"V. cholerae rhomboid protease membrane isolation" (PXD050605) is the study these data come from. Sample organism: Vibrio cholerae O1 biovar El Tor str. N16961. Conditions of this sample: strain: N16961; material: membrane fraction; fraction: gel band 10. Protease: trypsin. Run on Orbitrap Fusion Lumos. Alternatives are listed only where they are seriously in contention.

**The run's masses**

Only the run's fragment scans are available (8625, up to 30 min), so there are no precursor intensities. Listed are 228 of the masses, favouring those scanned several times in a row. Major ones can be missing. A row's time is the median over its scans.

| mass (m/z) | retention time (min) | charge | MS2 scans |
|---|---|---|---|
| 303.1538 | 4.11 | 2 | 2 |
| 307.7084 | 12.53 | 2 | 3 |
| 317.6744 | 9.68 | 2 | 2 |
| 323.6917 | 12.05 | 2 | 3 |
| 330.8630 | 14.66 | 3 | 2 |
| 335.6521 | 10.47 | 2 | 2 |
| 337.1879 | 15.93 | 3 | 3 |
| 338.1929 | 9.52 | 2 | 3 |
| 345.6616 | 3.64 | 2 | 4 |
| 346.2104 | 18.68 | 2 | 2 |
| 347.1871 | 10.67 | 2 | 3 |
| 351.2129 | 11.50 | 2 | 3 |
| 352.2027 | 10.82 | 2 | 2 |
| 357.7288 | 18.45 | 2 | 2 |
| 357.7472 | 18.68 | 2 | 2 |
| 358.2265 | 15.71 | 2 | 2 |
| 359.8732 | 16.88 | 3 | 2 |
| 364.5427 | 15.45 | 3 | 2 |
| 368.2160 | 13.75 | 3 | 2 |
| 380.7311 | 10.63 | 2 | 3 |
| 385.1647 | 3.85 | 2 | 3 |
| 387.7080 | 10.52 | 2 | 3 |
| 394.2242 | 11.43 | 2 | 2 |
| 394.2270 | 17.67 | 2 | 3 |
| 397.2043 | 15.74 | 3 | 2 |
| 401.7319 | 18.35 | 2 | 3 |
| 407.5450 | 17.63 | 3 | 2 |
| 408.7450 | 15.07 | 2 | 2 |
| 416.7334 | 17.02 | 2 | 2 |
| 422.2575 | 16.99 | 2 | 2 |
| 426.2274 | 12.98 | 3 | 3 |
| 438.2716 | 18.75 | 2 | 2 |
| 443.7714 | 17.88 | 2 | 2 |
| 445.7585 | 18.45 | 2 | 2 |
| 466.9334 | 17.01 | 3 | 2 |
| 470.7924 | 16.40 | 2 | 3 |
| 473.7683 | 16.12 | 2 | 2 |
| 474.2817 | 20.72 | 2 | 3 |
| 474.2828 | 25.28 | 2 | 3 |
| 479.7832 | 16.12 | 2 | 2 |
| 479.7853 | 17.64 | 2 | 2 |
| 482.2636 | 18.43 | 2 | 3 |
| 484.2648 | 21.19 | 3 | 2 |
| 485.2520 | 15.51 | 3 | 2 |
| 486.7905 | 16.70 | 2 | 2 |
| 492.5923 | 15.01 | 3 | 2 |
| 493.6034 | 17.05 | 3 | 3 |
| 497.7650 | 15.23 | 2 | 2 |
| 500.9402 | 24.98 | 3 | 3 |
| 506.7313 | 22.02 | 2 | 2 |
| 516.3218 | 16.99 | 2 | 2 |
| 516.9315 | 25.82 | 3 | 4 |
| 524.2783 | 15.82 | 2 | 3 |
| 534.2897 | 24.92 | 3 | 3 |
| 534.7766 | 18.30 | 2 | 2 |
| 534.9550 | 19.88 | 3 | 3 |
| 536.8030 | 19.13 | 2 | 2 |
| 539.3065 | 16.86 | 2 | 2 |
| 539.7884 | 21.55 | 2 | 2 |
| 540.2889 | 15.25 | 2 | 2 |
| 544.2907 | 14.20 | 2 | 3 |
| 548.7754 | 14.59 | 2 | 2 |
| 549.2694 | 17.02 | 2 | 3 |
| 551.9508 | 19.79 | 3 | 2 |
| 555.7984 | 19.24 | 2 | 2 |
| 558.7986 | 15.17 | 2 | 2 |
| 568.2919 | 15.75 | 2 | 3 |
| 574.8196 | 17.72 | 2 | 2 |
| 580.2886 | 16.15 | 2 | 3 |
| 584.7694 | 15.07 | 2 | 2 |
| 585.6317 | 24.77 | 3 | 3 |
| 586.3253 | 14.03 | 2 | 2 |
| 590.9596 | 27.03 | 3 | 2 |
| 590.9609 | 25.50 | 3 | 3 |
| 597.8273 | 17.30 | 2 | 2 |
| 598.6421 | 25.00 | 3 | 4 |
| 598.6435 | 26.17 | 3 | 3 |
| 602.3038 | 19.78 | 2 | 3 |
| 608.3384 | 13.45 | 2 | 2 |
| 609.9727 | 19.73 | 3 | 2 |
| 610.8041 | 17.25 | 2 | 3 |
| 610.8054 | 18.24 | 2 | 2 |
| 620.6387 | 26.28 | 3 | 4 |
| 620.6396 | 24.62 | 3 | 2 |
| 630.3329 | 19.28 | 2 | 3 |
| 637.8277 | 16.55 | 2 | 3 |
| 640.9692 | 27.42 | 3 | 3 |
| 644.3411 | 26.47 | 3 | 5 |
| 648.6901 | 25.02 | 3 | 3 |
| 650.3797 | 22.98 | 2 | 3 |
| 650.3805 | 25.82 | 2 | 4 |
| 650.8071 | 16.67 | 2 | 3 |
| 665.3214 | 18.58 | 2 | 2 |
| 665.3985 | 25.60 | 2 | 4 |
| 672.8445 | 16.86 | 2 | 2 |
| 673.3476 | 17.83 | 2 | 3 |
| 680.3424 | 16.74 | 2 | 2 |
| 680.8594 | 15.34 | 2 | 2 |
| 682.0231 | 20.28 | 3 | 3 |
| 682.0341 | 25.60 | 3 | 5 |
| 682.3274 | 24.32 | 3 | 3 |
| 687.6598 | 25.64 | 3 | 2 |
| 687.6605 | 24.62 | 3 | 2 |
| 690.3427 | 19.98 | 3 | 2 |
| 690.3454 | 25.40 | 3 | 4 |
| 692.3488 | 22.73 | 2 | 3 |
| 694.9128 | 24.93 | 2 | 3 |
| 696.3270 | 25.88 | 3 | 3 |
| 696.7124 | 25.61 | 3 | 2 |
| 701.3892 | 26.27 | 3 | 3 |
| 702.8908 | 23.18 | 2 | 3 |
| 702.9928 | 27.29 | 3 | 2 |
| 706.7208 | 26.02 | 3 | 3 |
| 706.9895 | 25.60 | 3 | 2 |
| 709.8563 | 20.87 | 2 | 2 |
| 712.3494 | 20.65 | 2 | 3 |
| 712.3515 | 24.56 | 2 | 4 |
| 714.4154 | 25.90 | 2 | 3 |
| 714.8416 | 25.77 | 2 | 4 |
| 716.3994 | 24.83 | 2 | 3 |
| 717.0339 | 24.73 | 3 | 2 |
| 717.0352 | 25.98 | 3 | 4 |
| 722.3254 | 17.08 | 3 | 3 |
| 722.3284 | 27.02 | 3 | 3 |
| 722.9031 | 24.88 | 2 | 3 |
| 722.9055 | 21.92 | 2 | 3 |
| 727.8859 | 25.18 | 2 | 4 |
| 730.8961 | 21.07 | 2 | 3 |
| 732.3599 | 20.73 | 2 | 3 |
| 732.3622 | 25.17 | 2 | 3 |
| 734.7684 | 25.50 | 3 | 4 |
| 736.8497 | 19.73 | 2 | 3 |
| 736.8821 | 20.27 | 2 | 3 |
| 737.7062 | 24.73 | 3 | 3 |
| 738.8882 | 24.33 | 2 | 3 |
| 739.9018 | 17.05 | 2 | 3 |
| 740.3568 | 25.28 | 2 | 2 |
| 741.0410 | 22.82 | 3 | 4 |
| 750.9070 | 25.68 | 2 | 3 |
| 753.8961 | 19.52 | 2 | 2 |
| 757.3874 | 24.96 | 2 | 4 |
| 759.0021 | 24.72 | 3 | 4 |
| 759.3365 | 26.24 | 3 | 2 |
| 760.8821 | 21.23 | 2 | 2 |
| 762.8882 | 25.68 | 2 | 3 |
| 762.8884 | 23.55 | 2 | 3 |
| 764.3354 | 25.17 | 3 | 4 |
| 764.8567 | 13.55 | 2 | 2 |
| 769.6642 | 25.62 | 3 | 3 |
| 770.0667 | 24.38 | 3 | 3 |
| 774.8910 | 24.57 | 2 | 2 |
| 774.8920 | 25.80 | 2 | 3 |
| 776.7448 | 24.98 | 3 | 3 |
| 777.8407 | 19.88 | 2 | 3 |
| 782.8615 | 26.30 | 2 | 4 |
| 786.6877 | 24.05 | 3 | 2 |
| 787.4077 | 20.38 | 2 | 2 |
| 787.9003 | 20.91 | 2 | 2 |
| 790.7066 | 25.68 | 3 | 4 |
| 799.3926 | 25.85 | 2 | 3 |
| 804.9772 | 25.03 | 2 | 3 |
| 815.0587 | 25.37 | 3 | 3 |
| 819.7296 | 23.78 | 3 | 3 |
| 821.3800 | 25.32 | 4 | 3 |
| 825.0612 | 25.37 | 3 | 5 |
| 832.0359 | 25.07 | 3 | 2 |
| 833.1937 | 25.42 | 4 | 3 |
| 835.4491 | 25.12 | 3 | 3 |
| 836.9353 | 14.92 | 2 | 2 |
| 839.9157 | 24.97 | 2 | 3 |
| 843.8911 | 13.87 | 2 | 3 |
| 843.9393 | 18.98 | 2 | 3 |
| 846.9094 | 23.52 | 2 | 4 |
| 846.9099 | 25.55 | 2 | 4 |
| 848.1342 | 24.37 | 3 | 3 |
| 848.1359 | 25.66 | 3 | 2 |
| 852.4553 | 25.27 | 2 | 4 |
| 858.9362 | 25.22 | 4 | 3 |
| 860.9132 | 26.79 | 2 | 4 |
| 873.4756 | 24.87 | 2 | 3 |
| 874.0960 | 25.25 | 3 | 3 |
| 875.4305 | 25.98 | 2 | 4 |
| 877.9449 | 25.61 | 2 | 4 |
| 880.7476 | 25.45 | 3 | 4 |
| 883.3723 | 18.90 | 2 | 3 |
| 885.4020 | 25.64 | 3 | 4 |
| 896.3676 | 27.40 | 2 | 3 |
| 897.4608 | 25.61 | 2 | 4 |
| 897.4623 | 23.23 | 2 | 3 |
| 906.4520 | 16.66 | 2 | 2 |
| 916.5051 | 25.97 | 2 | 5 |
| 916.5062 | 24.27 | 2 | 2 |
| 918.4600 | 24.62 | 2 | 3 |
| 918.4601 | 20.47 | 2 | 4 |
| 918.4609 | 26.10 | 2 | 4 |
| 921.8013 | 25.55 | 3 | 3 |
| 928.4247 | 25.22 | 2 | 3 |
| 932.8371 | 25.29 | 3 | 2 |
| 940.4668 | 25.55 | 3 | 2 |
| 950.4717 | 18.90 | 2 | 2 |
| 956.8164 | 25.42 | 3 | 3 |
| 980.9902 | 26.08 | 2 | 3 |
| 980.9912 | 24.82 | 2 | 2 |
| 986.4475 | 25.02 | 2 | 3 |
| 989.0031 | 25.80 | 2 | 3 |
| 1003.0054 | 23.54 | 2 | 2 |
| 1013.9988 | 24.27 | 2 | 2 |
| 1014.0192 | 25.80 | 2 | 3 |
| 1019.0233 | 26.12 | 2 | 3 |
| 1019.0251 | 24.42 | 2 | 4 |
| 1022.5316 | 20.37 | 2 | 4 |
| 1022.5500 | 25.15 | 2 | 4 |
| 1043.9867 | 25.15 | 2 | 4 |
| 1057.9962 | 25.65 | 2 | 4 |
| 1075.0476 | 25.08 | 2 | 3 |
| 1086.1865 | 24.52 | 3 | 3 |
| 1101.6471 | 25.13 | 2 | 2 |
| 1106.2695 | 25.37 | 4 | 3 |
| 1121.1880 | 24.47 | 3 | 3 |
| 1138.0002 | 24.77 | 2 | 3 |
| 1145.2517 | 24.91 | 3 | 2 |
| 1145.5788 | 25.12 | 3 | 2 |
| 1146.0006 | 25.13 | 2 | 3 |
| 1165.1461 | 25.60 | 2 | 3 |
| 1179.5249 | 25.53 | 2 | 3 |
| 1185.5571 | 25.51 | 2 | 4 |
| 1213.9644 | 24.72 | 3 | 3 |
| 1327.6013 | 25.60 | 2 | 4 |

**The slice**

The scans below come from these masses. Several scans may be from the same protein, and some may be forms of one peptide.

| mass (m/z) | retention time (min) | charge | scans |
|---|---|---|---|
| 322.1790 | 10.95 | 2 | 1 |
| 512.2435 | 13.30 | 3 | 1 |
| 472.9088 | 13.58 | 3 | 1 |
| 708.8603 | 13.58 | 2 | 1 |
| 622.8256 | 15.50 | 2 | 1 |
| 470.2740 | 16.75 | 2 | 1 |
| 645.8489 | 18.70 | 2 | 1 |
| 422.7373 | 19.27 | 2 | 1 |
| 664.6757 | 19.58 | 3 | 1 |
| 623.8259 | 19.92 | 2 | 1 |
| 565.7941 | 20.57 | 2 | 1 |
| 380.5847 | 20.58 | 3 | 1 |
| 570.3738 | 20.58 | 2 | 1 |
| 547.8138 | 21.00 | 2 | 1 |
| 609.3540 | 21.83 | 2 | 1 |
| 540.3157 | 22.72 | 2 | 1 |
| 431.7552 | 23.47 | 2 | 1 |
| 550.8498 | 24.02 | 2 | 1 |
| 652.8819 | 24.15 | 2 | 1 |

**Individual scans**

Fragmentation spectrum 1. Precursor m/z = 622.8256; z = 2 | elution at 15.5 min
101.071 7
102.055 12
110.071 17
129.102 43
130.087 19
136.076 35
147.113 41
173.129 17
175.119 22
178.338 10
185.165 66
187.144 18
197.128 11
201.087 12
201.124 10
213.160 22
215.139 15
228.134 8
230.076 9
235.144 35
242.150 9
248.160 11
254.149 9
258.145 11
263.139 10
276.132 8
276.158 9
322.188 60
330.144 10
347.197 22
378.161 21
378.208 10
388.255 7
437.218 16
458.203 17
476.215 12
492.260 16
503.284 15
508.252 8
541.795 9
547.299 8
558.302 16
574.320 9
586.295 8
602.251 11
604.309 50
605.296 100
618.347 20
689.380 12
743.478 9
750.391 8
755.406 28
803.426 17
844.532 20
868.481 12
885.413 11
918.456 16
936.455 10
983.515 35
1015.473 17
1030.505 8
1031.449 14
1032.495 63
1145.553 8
Candidate: VINDNSVDQIK
Chance of being right: 99%
Could also be: -
Protein: DNA-directed RNA polymerase subunit beta' (rpoC, Q9KV29)
Peak labels: [(101.071, "immonium Q"), (129.102, "y1-H2O"), (130.087, "y1-NH3"), (147.113, "y1"), (185.165, "a2"), (213.160, "b2"), (388.255, "y3"), (503.284, "y4"), (689.380, "y6"), (803.426, "y7"), (918.456, "y8"), (1015.473, "y9-NH3"), (1032.495, "y9")]
Another precursor seems to contribute: YVDIHAEGITK/2 at m/z 623.33, with y2 248.160, b2 263.139, y6 618.347, y7 755.406, b8 885.413, y9 983.515

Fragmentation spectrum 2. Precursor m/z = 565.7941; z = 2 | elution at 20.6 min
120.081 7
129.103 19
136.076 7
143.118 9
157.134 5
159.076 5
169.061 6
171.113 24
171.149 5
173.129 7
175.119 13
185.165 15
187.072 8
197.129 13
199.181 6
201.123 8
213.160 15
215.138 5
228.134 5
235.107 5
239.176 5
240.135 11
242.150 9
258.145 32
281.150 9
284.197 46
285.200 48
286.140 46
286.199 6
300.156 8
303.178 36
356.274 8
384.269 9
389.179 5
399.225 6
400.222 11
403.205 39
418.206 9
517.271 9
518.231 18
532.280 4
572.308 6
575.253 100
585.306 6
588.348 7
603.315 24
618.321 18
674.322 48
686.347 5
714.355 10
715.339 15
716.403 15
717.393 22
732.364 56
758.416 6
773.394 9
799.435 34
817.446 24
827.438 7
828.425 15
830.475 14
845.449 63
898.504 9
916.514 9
Candidate: [+42.0106]-SGVLNTVDQR
Chance of being right: 99%
Could also be: -
Protein: Chemotaxis protein CheV (VC_2006, Q9KQJ2)
Peak labels: [(159.076, "a2"), (169.061, "b2-H2O"), (175.119, "y1"), (187.072, "b2"), (258.145, "a3"), (286.140, "b3"), (303.178, "y2"), (399.225, "b4"), (418.206, "y3"), (517.271, "y4"), (618.321, "y5"), (714.355, "y6-H2O"), (715.339, "y6-NH3"), (732.364, "y6"), (827.438, "y7-H2O"), (845.449, "y7")]

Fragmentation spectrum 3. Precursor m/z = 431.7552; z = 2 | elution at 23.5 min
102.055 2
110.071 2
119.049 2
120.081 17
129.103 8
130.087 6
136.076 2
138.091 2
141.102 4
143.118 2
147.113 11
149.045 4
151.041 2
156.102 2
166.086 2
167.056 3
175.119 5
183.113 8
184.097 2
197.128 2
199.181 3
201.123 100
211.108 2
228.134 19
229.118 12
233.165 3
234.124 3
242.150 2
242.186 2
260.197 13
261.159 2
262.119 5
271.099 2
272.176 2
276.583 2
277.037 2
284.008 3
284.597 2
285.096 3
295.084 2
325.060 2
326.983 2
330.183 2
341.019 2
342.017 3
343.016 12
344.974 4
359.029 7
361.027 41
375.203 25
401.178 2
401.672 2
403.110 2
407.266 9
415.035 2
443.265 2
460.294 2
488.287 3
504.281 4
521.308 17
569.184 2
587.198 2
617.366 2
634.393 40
Candidate: DLLNFLK
Chance of being right: 99%
Could also be: -
Protein: DNA-directed RNA polymerase subunit beta' (rpoC, Q9KV29)
Peak labels: [(120.081, "immonium F"), (129.103, "y1-H2O"), (130.087, "y1-NH3"), (147.113, "y1"), (201.123, "a2"), (211.108, "b2-H2O"), (228.134, "LN internal"), (229.118, "b2"), (234.124, "NF-CO internal"), (242.186, "y2-H2O"), (260.197, "y2"), (261.159, "y4 2+"), (262.119, "NF internal"), (375.203, "LNF internal"), (407.266, "y3"), (488.287, "LLNF internal"), (504.281, "y4-NH3"), (521.308, "y4"), (617.366, "y5-NH3"), (634.393, "y5")]

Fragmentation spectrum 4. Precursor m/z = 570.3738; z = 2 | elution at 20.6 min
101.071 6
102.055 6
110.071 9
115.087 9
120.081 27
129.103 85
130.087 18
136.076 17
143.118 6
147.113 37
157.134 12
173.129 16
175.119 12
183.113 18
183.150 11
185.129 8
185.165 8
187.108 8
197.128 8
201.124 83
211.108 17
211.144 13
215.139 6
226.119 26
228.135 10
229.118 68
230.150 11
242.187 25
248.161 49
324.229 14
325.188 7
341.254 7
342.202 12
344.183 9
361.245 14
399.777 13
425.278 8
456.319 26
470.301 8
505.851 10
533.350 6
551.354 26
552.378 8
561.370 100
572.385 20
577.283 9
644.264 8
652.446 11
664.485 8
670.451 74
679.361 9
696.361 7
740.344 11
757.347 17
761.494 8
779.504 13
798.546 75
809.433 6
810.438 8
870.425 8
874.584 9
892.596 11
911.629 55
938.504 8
Candidate: EVIKVPLLTK
Chance of being right: 99%
Could also be: -
Protein: Chemotaxis protein CheV (VC_2006, Q9KQJ2)
Peak labels: [(102.055, "a1"), (129.103, "y1-H2O"), (130.087, "y1-NH3"), (147.113, "y1"), (183.150, "PL-CO internal"), (197.128, "VP internal"), (201.124, "a2"), (211.108, "b2-H2O"), (211.144, "PL internal"), (215.139, "LT internal"), (229.118, "b2"), (230.150, "y2-H2O"), (242.187, "IK internal"), (248.161, "y2"), (324.229, "PLL internal"), (341.254, "VIK internal"), (342.202, "b3"), (361.245, "y3"), (399.777, "y7 2+"), (425.278, "PLLT internal"), (456.319, "y8 2+"), (470.301, "b4"), (505.851, "y9 2+"), (551.354, "b5-H2O"), (561.370, "p-H2O 2+"), (652.446, "y6-H2O"), (670.451, "y6"), (761.494, "b7-H2O"), (779.504, "b7"), (798.546, "y7"), (874.584, "b8-H2O"), (892.596, "b8"), (911.629, "y8")]

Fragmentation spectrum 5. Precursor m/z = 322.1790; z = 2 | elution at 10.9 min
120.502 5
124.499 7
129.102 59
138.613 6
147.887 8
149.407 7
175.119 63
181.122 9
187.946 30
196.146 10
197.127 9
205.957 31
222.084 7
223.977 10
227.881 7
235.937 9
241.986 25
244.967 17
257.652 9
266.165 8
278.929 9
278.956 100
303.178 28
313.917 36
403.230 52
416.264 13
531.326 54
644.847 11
Candidate: not identified

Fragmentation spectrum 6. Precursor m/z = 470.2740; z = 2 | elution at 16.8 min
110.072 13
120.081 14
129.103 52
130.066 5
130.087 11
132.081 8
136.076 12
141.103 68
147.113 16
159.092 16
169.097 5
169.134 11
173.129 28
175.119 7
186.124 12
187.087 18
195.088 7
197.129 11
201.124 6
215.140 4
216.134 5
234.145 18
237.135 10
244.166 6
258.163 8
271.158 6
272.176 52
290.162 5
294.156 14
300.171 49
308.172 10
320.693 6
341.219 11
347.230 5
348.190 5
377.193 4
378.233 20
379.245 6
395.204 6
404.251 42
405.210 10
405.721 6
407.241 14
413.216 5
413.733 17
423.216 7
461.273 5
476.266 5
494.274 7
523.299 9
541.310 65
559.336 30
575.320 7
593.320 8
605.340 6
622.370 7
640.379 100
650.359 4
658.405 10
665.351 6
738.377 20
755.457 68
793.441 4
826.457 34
Candidate: ERIGHISK
Chance of being right: 60%
Could also be: HGNKGVISK, probability 5%; something unlisted, probability 35%
The evidence is split between these peptides.
Protein: Transposase (BC353_19120, A0A395U018), if the peptide is right
Peak labels, taking the likeliest candidate: [(110.072, "immonium H"), (129.103, "y1-H2O"), (130.087, "y1-NH3"), (147.113, "y1"), (216.134, "y2-H2O"), (234.145, "y2"), (271.158, "y5 2+"), (347.230, "y3"), (461.273, "p-H2O 2+"), (523.299, "y5-H2O"), (541.310, "y5"), (593.320, "b5"), (793.441, "b7")]

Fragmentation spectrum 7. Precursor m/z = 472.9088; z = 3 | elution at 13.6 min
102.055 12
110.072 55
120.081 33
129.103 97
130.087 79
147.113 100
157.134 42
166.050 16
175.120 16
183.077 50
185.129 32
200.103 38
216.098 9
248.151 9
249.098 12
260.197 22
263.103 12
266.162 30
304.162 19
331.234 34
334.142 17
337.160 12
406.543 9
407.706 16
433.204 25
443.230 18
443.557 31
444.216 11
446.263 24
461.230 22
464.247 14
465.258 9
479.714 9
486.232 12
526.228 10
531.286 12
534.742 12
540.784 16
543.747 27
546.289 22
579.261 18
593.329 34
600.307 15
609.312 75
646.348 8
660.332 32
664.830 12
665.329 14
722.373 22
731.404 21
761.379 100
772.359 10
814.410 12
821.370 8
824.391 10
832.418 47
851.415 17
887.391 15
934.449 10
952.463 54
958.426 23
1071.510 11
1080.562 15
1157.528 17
Candidate: AQHKTEEFDAIK
Chance of being right: 99%
Could also be: -
Protein: DNA-directed RNA polymerase subunit beta' (rpoC, Q9KV29)
Peak labels: [(102.055, "immonium E"), (110.072, "immonium H"), (120.081, "immonium F"), (129.103, "y1-H2O"), (130.087, "y1-NH3"), (147.113, "y1"), (157.134, "AI-CO internal"), (183.077, "b2-NH3"), (185.129, "AI internal"), (200.103, "b2"), (260.197, "y2"), (263.103, "FD internal"), (266.162, "HK internal"), (331.234, "y3"), (334.142, "FDA internal"), (337.160, "b3"), (406.543, "y10 3+"), (446.263, "y4"), (465.258, "b4"), (486.232, "b8 2+"), (534.742, "b9-H2O 2+"), (540.784, "y9 2+"), (543.747, "b9 2+"), (579.261, "b10 2+"), (593.329, "y5"), (600.307, "y10-H2O 2+"), (609.312, "y10 2+"), (664.830, "y11-NH3 2+"), (665.329, "y11-NH3 2+ iso1"), (722.373, "y6"), (824.391, "b7"), (851.415, "y7"), (934.449, "y8-H2O"), (952.463, "y8"), (1080.562, "y9"), (1157.528, "b10")]

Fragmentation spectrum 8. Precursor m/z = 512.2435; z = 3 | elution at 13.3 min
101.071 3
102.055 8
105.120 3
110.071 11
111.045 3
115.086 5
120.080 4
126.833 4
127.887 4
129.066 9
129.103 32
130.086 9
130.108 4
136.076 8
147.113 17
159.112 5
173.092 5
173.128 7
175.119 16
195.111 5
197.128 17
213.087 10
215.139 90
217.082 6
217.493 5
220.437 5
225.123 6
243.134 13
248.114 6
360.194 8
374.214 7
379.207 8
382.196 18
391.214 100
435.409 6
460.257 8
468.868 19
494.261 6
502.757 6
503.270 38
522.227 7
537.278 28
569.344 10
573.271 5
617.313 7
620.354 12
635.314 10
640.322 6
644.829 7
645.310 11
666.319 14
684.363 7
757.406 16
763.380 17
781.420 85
Candidate: GKELDNDPEYQAR
Chance of being right: 90%
Could also be: -
Protein: C4-dicarboxylate transporter (VC_A0205, Q9KMW3)
Peak labels: [(101.071, "immonium Q"), (102.055, "immonium E"), (136.076, "immonium Y"), (175.119, "y1"), (374.214, "y3"), (537.278, "y4"), (666.319, "y5")]

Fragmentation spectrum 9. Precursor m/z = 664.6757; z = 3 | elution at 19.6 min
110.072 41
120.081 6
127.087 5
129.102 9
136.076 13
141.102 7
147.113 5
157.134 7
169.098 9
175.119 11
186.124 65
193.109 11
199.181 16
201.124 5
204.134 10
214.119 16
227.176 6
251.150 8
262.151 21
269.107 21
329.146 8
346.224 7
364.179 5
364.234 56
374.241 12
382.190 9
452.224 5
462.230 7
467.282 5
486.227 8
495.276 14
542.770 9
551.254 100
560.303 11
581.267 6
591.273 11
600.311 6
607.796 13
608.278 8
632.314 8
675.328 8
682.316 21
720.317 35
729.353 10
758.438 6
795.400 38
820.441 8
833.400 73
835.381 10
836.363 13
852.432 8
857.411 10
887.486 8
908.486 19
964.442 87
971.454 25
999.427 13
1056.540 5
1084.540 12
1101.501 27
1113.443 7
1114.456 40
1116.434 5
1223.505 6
Candidate: RVQDTEQNLIITEYNR
Chance of being right: 99%
Could also be: -
Protein: Chemotaxis protein CheV (VC_2006, Q9KQJ2)
Peak labels: [(120.081, "b2-NH3 2+"), (136.076, "immonium Y"), (175.119, "y1"), (452.224, "y3"), (486.227, "b8 2+"), (542.770, "b9 2+"), (581.267, "y4"), (600.311, "b5"), (682.316, "y5"), (729.353, "b6"), (795.400, "y6"), (852.432, "b14 2+"), (857.411, "b7"), (908.486, "y7"), (971.454, "b8"), (1056.540, "a9"), (1084.540, "b9")]
Another precursor seems to contribute: ILHMIEEAESR/2 at m/z 664.34, with b2 227.176, y2 262.151, b3 364.234, y4 462.230, b4 495.276, y5 591.273, y6 720.317, y7 833.400, y8 964.442, y9 1101.501

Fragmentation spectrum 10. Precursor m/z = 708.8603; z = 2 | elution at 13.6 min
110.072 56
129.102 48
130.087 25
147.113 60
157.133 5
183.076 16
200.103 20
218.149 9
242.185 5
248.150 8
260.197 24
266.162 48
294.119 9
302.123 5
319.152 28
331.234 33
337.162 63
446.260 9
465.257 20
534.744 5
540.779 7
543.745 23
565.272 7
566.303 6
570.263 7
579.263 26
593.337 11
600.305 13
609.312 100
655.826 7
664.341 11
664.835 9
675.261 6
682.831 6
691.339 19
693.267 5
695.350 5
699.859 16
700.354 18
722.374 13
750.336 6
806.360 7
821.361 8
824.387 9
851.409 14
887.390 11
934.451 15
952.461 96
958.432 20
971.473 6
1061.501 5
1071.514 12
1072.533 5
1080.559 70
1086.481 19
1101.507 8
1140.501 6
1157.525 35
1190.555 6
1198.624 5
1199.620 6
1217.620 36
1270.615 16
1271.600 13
The same neutral mass as scan 7, in a different charge state and at about the same time. Recurring here: that scan's y4, y5, y6, y7, y8, y9, y9 2+ and y10 2+.
Candidate: AQHKTEEFDAIK
Chance of being right: 99%
Could also be: -
Protein: DNA-directed RNA polymerase subunit beta' (rpoC, Q9KV29)
Peak labels: [(110.072, "immonium H"), (129.102, "y1-H2O"), (130.087, "y1-NH3"), (147.113, "y1"), (183.076, "b2-NH3"), (200.103, "b2"), (242.185, "y2-H2O"), (260.197, "y2"), (266.162, "HK internal"), (319.152, "b3-H2O"), (331.234, "y3"), (337.162, "b3"), (446.260, "y4"), (465.257, "b4"), (534.744, "b9-H2O 2+"), (540.779, "y9 2+"), (543.745, "b9 2+"), (566.303, "b5"), (570.263, "b10-H2O 2+"), (579.263, "b10 2+"), (593.337, "y5"), (600.305, "y10-H2O 2+"), (609.312, "y10 2+"), (664.341, "y11-H2O 2+"), (664.835, "y11-NH3 2+"), (695.350, "b6"), (699.859, "p-H2O 2+"), (700.354, "p-NH3 2+"), (722.374, "y6"), (824.387, "b7"), (851.409, "y7"), (934.451, "y8-H2O"), (952.461, "y8"), (971.473, "b8"), (1080.559, "y9"), (1086.481, "b9"), (1140.501, "b10-NH3"), (1157.525, "b10"), (1199.620, "y10-H2O"), (1217.620, "y10"), (1270.615, "b11")]

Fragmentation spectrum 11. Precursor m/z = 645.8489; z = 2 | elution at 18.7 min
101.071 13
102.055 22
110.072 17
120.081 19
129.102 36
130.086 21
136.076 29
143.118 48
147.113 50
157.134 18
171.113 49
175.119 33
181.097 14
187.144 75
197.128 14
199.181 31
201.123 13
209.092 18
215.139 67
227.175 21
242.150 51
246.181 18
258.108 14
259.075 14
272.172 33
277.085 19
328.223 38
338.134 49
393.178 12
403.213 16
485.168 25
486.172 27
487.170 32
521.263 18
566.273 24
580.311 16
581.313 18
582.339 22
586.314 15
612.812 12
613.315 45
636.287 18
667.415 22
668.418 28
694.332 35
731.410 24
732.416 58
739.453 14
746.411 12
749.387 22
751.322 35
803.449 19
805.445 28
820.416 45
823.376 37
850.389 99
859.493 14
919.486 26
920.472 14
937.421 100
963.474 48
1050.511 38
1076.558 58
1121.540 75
Candidate: TILIVDDSSTAR
Chance of being right: 99%
Could also be: -
Protein: Chemotaxis protein CheV (VC_2006, Q9KQJ2)
Peak labels: [(175.119, "y1"), (187.144, "a2"), (197.128, "b2-H2O"), (215.139, "b2"), (328.223, "b3"), (521.263, "y5"), (586.314, "y11-H2O 2+"), (751.322, "y7"), (850.389, "y8"), (963.474, "y9"), (1076.558, "y10")]

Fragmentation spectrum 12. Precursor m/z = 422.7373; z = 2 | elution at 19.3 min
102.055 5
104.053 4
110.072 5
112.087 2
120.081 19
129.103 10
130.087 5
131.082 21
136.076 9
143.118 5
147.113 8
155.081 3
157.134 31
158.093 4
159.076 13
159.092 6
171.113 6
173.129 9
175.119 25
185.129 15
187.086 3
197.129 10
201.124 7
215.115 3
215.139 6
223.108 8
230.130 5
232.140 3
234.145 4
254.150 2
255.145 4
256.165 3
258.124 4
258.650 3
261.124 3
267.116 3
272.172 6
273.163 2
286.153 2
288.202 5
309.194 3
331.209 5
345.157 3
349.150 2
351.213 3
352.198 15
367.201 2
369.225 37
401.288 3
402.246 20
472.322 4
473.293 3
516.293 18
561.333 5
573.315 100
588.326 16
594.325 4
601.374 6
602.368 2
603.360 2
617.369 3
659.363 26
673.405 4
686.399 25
Candidate: SAIGFPPR
Chance of being right: 99%
Could also be: -
Protein: Chemotaxis protein CheV (VC_2006, Q9KQJ2)
Peak labels: [(112.087, "immonium R-NH3"), (120.081, "immonium F"), (131.082, "a2"), (143.118, "IG-CO internal"), (157.134, "AI-CO internal"), (158.093, "y1-NH3"), (159.076, "b2"), (171.113, "IG internal"), (175.119, "y1"), (185.129, "AI internal"), (254.150, "b3-H2O"), (255.145, "y2-NH3"), (258.650, "y4 2+"), (272.172, "y2"), (351.213, "y3-H2O"), (352.198, "y3-NH3"), (369.225, "y3"), (516.293, "y4"), (686.399, "y6")]

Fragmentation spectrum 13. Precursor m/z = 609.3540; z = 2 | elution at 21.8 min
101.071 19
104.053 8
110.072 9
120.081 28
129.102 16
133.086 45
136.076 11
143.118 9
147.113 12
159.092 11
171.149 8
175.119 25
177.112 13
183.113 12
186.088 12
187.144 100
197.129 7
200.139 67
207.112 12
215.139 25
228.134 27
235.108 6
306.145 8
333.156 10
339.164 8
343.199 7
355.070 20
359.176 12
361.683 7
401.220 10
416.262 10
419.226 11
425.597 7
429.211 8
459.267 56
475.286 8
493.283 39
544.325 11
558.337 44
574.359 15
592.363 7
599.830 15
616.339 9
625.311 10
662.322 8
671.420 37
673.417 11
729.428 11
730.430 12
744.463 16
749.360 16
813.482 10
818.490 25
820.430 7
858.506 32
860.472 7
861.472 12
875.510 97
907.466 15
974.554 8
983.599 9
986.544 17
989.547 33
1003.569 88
Candidate: TIQGFLVGQVR
Chance of being right: 99%
Could also be: -
Protein: Chemotaxis protein CheV (VC_2006, Q9KQJ2)
Peak labels: [(101.071, "immonium Q"), (120.081, "immonium F"), (175.119, "y1"), (186.088, "QG internal"), (187.144, "a2"), (197.129, "b2-H2O"), (200.139, "QV-CO internal"), (215.139, "b2"), (228.134, "QV internal"), (333.156, "QGF internal"), (343.199, "b3"), (459.267, "y4"), (558.337, "y5"), (671.420, "y6"), (818.490, "y7"), (875.510, "y8"), (986.544, "y9-NH3"), (1003.569, "y9")]

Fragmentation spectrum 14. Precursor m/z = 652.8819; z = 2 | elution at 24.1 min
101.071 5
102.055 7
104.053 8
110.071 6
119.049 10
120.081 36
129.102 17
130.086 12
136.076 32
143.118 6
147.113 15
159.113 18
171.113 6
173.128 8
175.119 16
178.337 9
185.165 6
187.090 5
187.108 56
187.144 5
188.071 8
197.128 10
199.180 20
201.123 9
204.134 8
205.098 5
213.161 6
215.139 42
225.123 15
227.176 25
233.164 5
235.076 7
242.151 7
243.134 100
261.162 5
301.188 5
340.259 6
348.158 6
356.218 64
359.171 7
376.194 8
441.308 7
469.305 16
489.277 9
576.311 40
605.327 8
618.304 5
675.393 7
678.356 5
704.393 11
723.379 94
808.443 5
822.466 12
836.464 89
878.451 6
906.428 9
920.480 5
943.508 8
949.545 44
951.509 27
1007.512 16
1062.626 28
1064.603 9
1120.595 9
Candidate: LELLLFSLNSR
Chance of being right: 99%
Could also be: -
Protein: Chemotaxis protein CheV (VC_2006, Q9KQJ2)
Peak labels: [(102.055, "immonium E"), (120.081, "immonium F"), (173.128, "SL-CO internal"), (175.119, "y1"), (199.180, "LL-CO internal"), (201.123, "SL internal"), (215.139, "a2"), (225.123, "b2-H2O"), (227.176, "LL internal"), (233.164, "LF-CO internal"), (243.134, "b2"), (261.162, "LF internal"), (340.259, "LLL internal"), (356.218, "b3"), (359.171, "y3-NH3"), (376.194, "y3"), (441.308, "a4"), (469.305, "b4"), (489.277, "y4"), (576.311, "y5"), (723.379, "y6"), (836.464, "y7"), (949.545, "y8"), (1062.626, "y9")]

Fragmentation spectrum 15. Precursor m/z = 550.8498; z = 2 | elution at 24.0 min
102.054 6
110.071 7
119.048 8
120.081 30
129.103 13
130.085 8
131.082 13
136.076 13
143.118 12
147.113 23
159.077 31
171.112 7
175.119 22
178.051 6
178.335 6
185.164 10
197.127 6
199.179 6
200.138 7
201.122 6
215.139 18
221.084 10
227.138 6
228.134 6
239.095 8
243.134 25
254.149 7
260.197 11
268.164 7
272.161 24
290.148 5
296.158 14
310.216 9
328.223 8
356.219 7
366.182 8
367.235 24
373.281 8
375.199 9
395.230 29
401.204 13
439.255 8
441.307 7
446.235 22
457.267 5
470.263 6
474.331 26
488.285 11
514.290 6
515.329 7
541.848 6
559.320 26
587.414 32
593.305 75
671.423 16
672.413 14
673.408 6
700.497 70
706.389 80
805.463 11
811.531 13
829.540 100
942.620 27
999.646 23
Candidate: TGLELLTLLK
Chance of being right: 99%
Could also be: -
Protein: Iron-sulfur cluster assembly protein CyaY (cyaY, Q9KVL8)
Peak labels: [(102.054, "immonium E"), (129.103, "y1-H2O"), (130.085, "y1-NH3"), (131.082, "a2"), (143.118, "GL-CO internal"), (147.113, "y1"), (159.077, "b2"), (171.112, "GL internal"), (197.127, "LT-H2O internal"), (215.139, "LT internal"), (243.134, "LE internal"), (254.149, "b3-H2O"), (260.197, "y2"), (272.161, "b3"), (310.216, "LLT-H2O internal"), (328.223, "LLT internal"), (356.219, "LEL internal"), (373.281, "y3"), (401.204, "b4"), (441.307, "LLTL internal"), (457.267, "ELLT internal"), (474.331, "y4"), (514.290, "b5"), (541.848, "p-H2O 2+"), (587.414, "y5"), (700.497, "y6"), (811.531, "y7-H2O"), (829.540, "y7"), (942.620, "y8"), (999.646, "y9")]

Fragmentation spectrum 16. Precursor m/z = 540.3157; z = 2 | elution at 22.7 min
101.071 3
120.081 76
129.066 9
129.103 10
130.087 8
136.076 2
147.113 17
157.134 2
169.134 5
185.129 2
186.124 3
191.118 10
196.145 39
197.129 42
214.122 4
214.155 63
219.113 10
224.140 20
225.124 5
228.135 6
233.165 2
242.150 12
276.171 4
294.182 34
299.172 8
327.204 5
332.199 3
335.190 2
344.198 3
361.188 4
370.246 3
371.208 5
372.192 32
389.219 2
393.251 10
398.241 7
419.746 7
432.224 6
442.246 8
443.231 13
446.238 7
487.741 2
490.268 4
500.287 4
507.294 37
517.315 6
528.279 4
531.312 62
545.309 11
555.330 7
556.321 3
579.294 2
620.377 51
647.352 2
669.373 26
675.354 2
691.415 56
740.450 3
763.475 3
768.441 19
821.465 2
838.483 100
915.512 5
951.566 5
Candidate: QIFAINVFK
Chance of being right: 99%
Could also be: -
Protein: Chemotaxis protein CheV (VC_2006, Q9KQJ2)
Peak labels: [(101.071, "a1"), (120.081, "immonium F"), (129.103, "y1-H2O"), (130.087, "y1-NH3"), (147.113, "y1"), (157.134, "AI-CO internal"), (185.129, "AI internal"), (191.118, "FA-CO internal"), (214.155, "a2"), (219.113, "FA internal"), (224.140, "b2-H2O"), (225.124, "b2-NH3"), (228.135, "IN internal"), (242.150, "b2"), (276.171, "y2-H2O"), (294.182, "y2"), (299.172, "AIN internal"), (327.204, "INV internal"), (332.199, "IFA internal"), (361.188, "NVF internal"), (371.208, "b3-H2O"), (372.192, "b3-NH3"), (389.219, "b3"), (393.251, "y3"), (398.241, "AINV internal"), (419.746, "y7 2+"), (442.246, "b4-H2O"), (443.231, "b4-NH3"), (446.238, "FAIN internal"), (490.268, "y4-NH3"), (507.294, "y4"), (531.312, "p-H2O 2+"), (555.330, "b5-H2O"), (620.377, "y5"), (669.373, "b6-H2O"), (691.415, "y6"), (768.441, "b7-H2O"), (821.465, "y7-NH3"), (838.483, "y7"), (915.512, "b8-H2O"), (951.566, "y8")]

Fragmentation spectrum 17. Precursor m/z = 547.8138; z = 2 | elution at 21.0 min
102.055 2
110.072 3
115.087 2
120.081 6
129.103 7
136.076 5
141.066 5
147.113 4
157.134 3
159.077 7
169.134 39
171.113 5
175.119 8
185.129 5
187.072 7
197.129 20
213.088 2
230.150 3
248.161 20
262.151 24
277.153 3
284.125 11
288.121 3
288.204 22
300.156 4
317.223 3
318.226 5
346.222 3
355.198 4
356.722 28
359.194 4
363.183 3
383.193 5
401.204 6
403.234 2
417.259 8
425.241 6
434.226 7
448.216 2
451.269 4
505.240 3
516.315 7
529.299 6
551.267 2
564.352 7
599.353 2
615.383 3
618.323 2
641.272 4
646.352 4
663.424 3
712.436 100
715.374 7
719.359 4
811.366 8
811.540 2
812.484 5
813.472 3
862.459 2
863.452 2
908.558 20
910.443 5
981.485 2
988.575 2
Candidate: GEPVPVIDLR
Chance of being right: 99%
Could also be: -
Protein: Chemotaxis protein CheV (VC_2006, Q9KQJ2)
Peak labels: [(102.055, "immonium E"), (159.077, "a2"), (169.134, "PV-CO internal"), (175.119, "y1"), (187.072, "b2"), (197.129, "PV internal"), (284.125, "b3"), (288.204, "y2"), (355.198, "a4"), (356.722, "y6 2+"), (383.193, "b4"), (403.234, "y3"), (425.241, "PVID internal"), (516.315, "y4"), (615.383, "y5"), (712.436, "y6"), (908.558, "y8")]
Another precursor seems to contribute: LAVGLYDGMR/2 at m/z 547.79, with b2 185.129, y3 363.183, y5 641.272, y8 910.443, y9 981.485

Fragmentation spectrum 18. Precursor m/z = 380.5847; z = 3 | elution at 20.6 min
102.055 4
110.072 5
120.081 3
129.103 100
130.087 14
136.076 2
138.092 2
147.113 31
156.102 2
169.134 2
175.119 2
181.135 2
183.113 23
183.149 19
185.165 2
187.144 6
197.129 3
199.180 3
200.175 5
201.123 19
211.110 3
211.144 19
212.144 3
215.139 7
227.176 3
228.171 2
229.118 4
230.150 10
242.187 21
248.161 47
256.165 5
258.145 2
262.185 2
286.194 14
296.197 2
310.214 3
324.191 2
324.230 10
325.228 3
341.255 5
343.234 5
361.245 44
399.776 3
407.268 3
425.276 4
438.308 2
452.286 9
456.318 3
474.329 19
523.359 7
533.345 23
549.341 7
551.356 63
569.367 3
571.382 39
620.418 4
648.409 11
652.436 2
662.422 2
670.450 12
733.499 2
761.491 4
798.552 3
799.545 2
The same neutral mass as scan 4, in a different charge state and at about the same time. Recurring here: scan 4's b2, y1, y2, y3, y6, y7, y7 2+ and y8 2+.
Candidate: EVIKVPLLTK
Chance of being right: 99%
Could also be: -
Protein: Chemotaxis protein CheV (VC_2006, Q9KQJ2)
Peak labels: [(102.055, "a1"), (129.103, "y1-H2O"), (130.087, "y1-NH3"), (147.113, "y1"), (169.134, "VP-CO internal"), (183.149, "PL-CO internal"), (187.144, "LT-CO internal"), (197.129, "VP internal"), (199.180, "LL-CO internal"), (200.175, "KV-CO internal"), (201.123, "a2"), (211.110, "b2-H2O"), (211.144, "PL internal"), (215.139, "LT internal"), (227.176, "LL internal"), (228.171, "KV internal"), (229.118, "b2"), (230.150, "y2-H2O"), (242.187, "IK internal"), (248.161, "y2"), (286.194, "y5 2+"), (310.214, "VPL internal"), (324.191, "b3-H2O"), (324.230, "PLL internal"), (341.255, "VIK internal"), (343.234, "y3-H2O"), (361.245, "y3"), (399.776, "y7 2+"), (425.276, "PLLT internal"), (438.308, "IKVP internal"), (452.286, "b4-H2O"), (456.318, "y8 2+"), (474.329, "y4"), (551.356, "b5-H2O"), (569.367, "b5"), (571.382, "y5"), (648.409, "b6-H2O"), (652.436, "y6-H2O"), (670.450, "y6"), (761.491, "b7-H2O"), (798.552, "y7")]

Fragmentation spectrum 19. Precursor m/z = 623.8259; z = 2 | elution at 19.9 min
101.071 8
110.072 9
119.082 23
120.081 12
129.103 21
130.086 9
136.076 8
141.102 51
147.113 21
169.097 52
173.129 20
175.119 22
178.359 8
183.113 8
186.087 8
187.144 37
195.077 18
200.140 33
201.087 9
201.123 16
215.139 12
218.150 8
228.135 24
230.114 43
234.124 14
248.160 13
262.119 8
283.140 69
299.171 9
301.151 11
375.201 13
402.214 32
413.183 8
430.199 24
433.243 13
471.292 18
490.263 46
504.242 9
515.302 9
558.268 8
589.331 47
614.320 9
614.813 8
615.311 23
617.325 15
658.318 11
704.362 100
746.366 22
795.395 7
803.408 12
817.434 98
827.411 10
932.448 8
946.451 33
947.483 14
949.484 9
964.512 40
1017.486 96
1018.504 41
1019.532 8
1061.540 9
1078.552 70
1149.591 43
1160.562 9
Candidate: none found

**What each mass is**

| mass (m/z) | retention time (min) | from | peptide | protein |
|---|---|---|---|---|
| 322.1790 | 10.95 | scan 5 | unlabelled | - |
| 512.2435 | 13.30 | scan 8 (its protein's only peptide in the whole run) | GKELDNDPEYQAR | C4-dicarboxylate transporter (Q9KMW3) (rests on one peptide) |
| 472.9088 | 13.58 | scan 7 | AQHKTEEFDAIK | rpoC |
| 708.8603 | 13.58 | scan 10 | AQHKTEEFDAIK | rpoC |
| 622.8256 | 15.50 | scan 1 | VINDNSVDQIK | rpoC |
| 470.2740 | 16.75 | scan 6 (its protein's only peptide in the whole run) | ERIGHISK (uncertain) | Transposase (A0A395U018), if the peptide is right (rests on one peptide) |
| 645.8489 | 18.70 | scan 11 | TILIVDDSSTAR | Chemotaxis protein CheV (Q9KQJ2) |
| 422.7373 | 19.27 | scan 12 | SAIGFPPR | Chemotaxis protein CheV (Q9KQJ2) |
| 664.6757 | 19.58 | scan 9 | RVQDTEQNLIITEYNR | Chemotaxis protein CheV (Q9KQJ2) |
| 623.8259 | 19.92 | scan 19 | unlabelled | - |
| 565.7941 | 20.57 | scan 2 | [+42.0106]-SGVLNTVDQR | Chemotaxis protein CheV (Q9KQJ2) |
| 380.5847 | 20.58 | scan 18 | EVIKVPLLTK | Chemotaxis protein CheV (Q9KQJ2) |
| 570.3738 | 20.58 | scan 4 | EVIKVPLLTK | Chemotaxis protein CheV (Q9KQJ2) |
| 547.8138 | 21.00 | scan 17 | GEPVPVIDLR | Chemotaxis protein CheV (Q9KQJ2) |
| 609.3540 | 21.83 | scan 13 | TIQGFLVGQVR | Chemotaxis protein CheV (Q9KQJ2) |
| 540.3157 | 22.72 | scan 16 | QIFAINVFK | Chemotaxis protein CheV (Q9KQJ2) |
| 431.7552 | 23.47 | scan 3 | DLLNFLK | rpoC |
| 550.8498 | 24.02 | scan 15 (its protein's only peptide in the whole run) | TGLELLTLLK | cyaY (rests on one peptide) |
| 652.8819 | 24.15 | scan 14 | LELLLFSLNSR | Chemotaxis protein CheV (Q9KQJ2) |

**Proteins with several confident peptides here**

- Scans 1, 3, 7 and 10: 3 peptides of DNA-directed RNA polymerase subunit beta' (rpoC, Q9KV29). These scans cover residues 3-21 and 871-881 of its 1401 residues.
- Scans 2, 4, 9, 11, 12, 13, 14, 16, 17 and 18: 9 peptides of Chemotaxis protein CheV (VC_2006, Q9KQJ2). These scans cover residues 2-11, 20-39, 42-51, 67-111 and 185-196 of its 314 residues.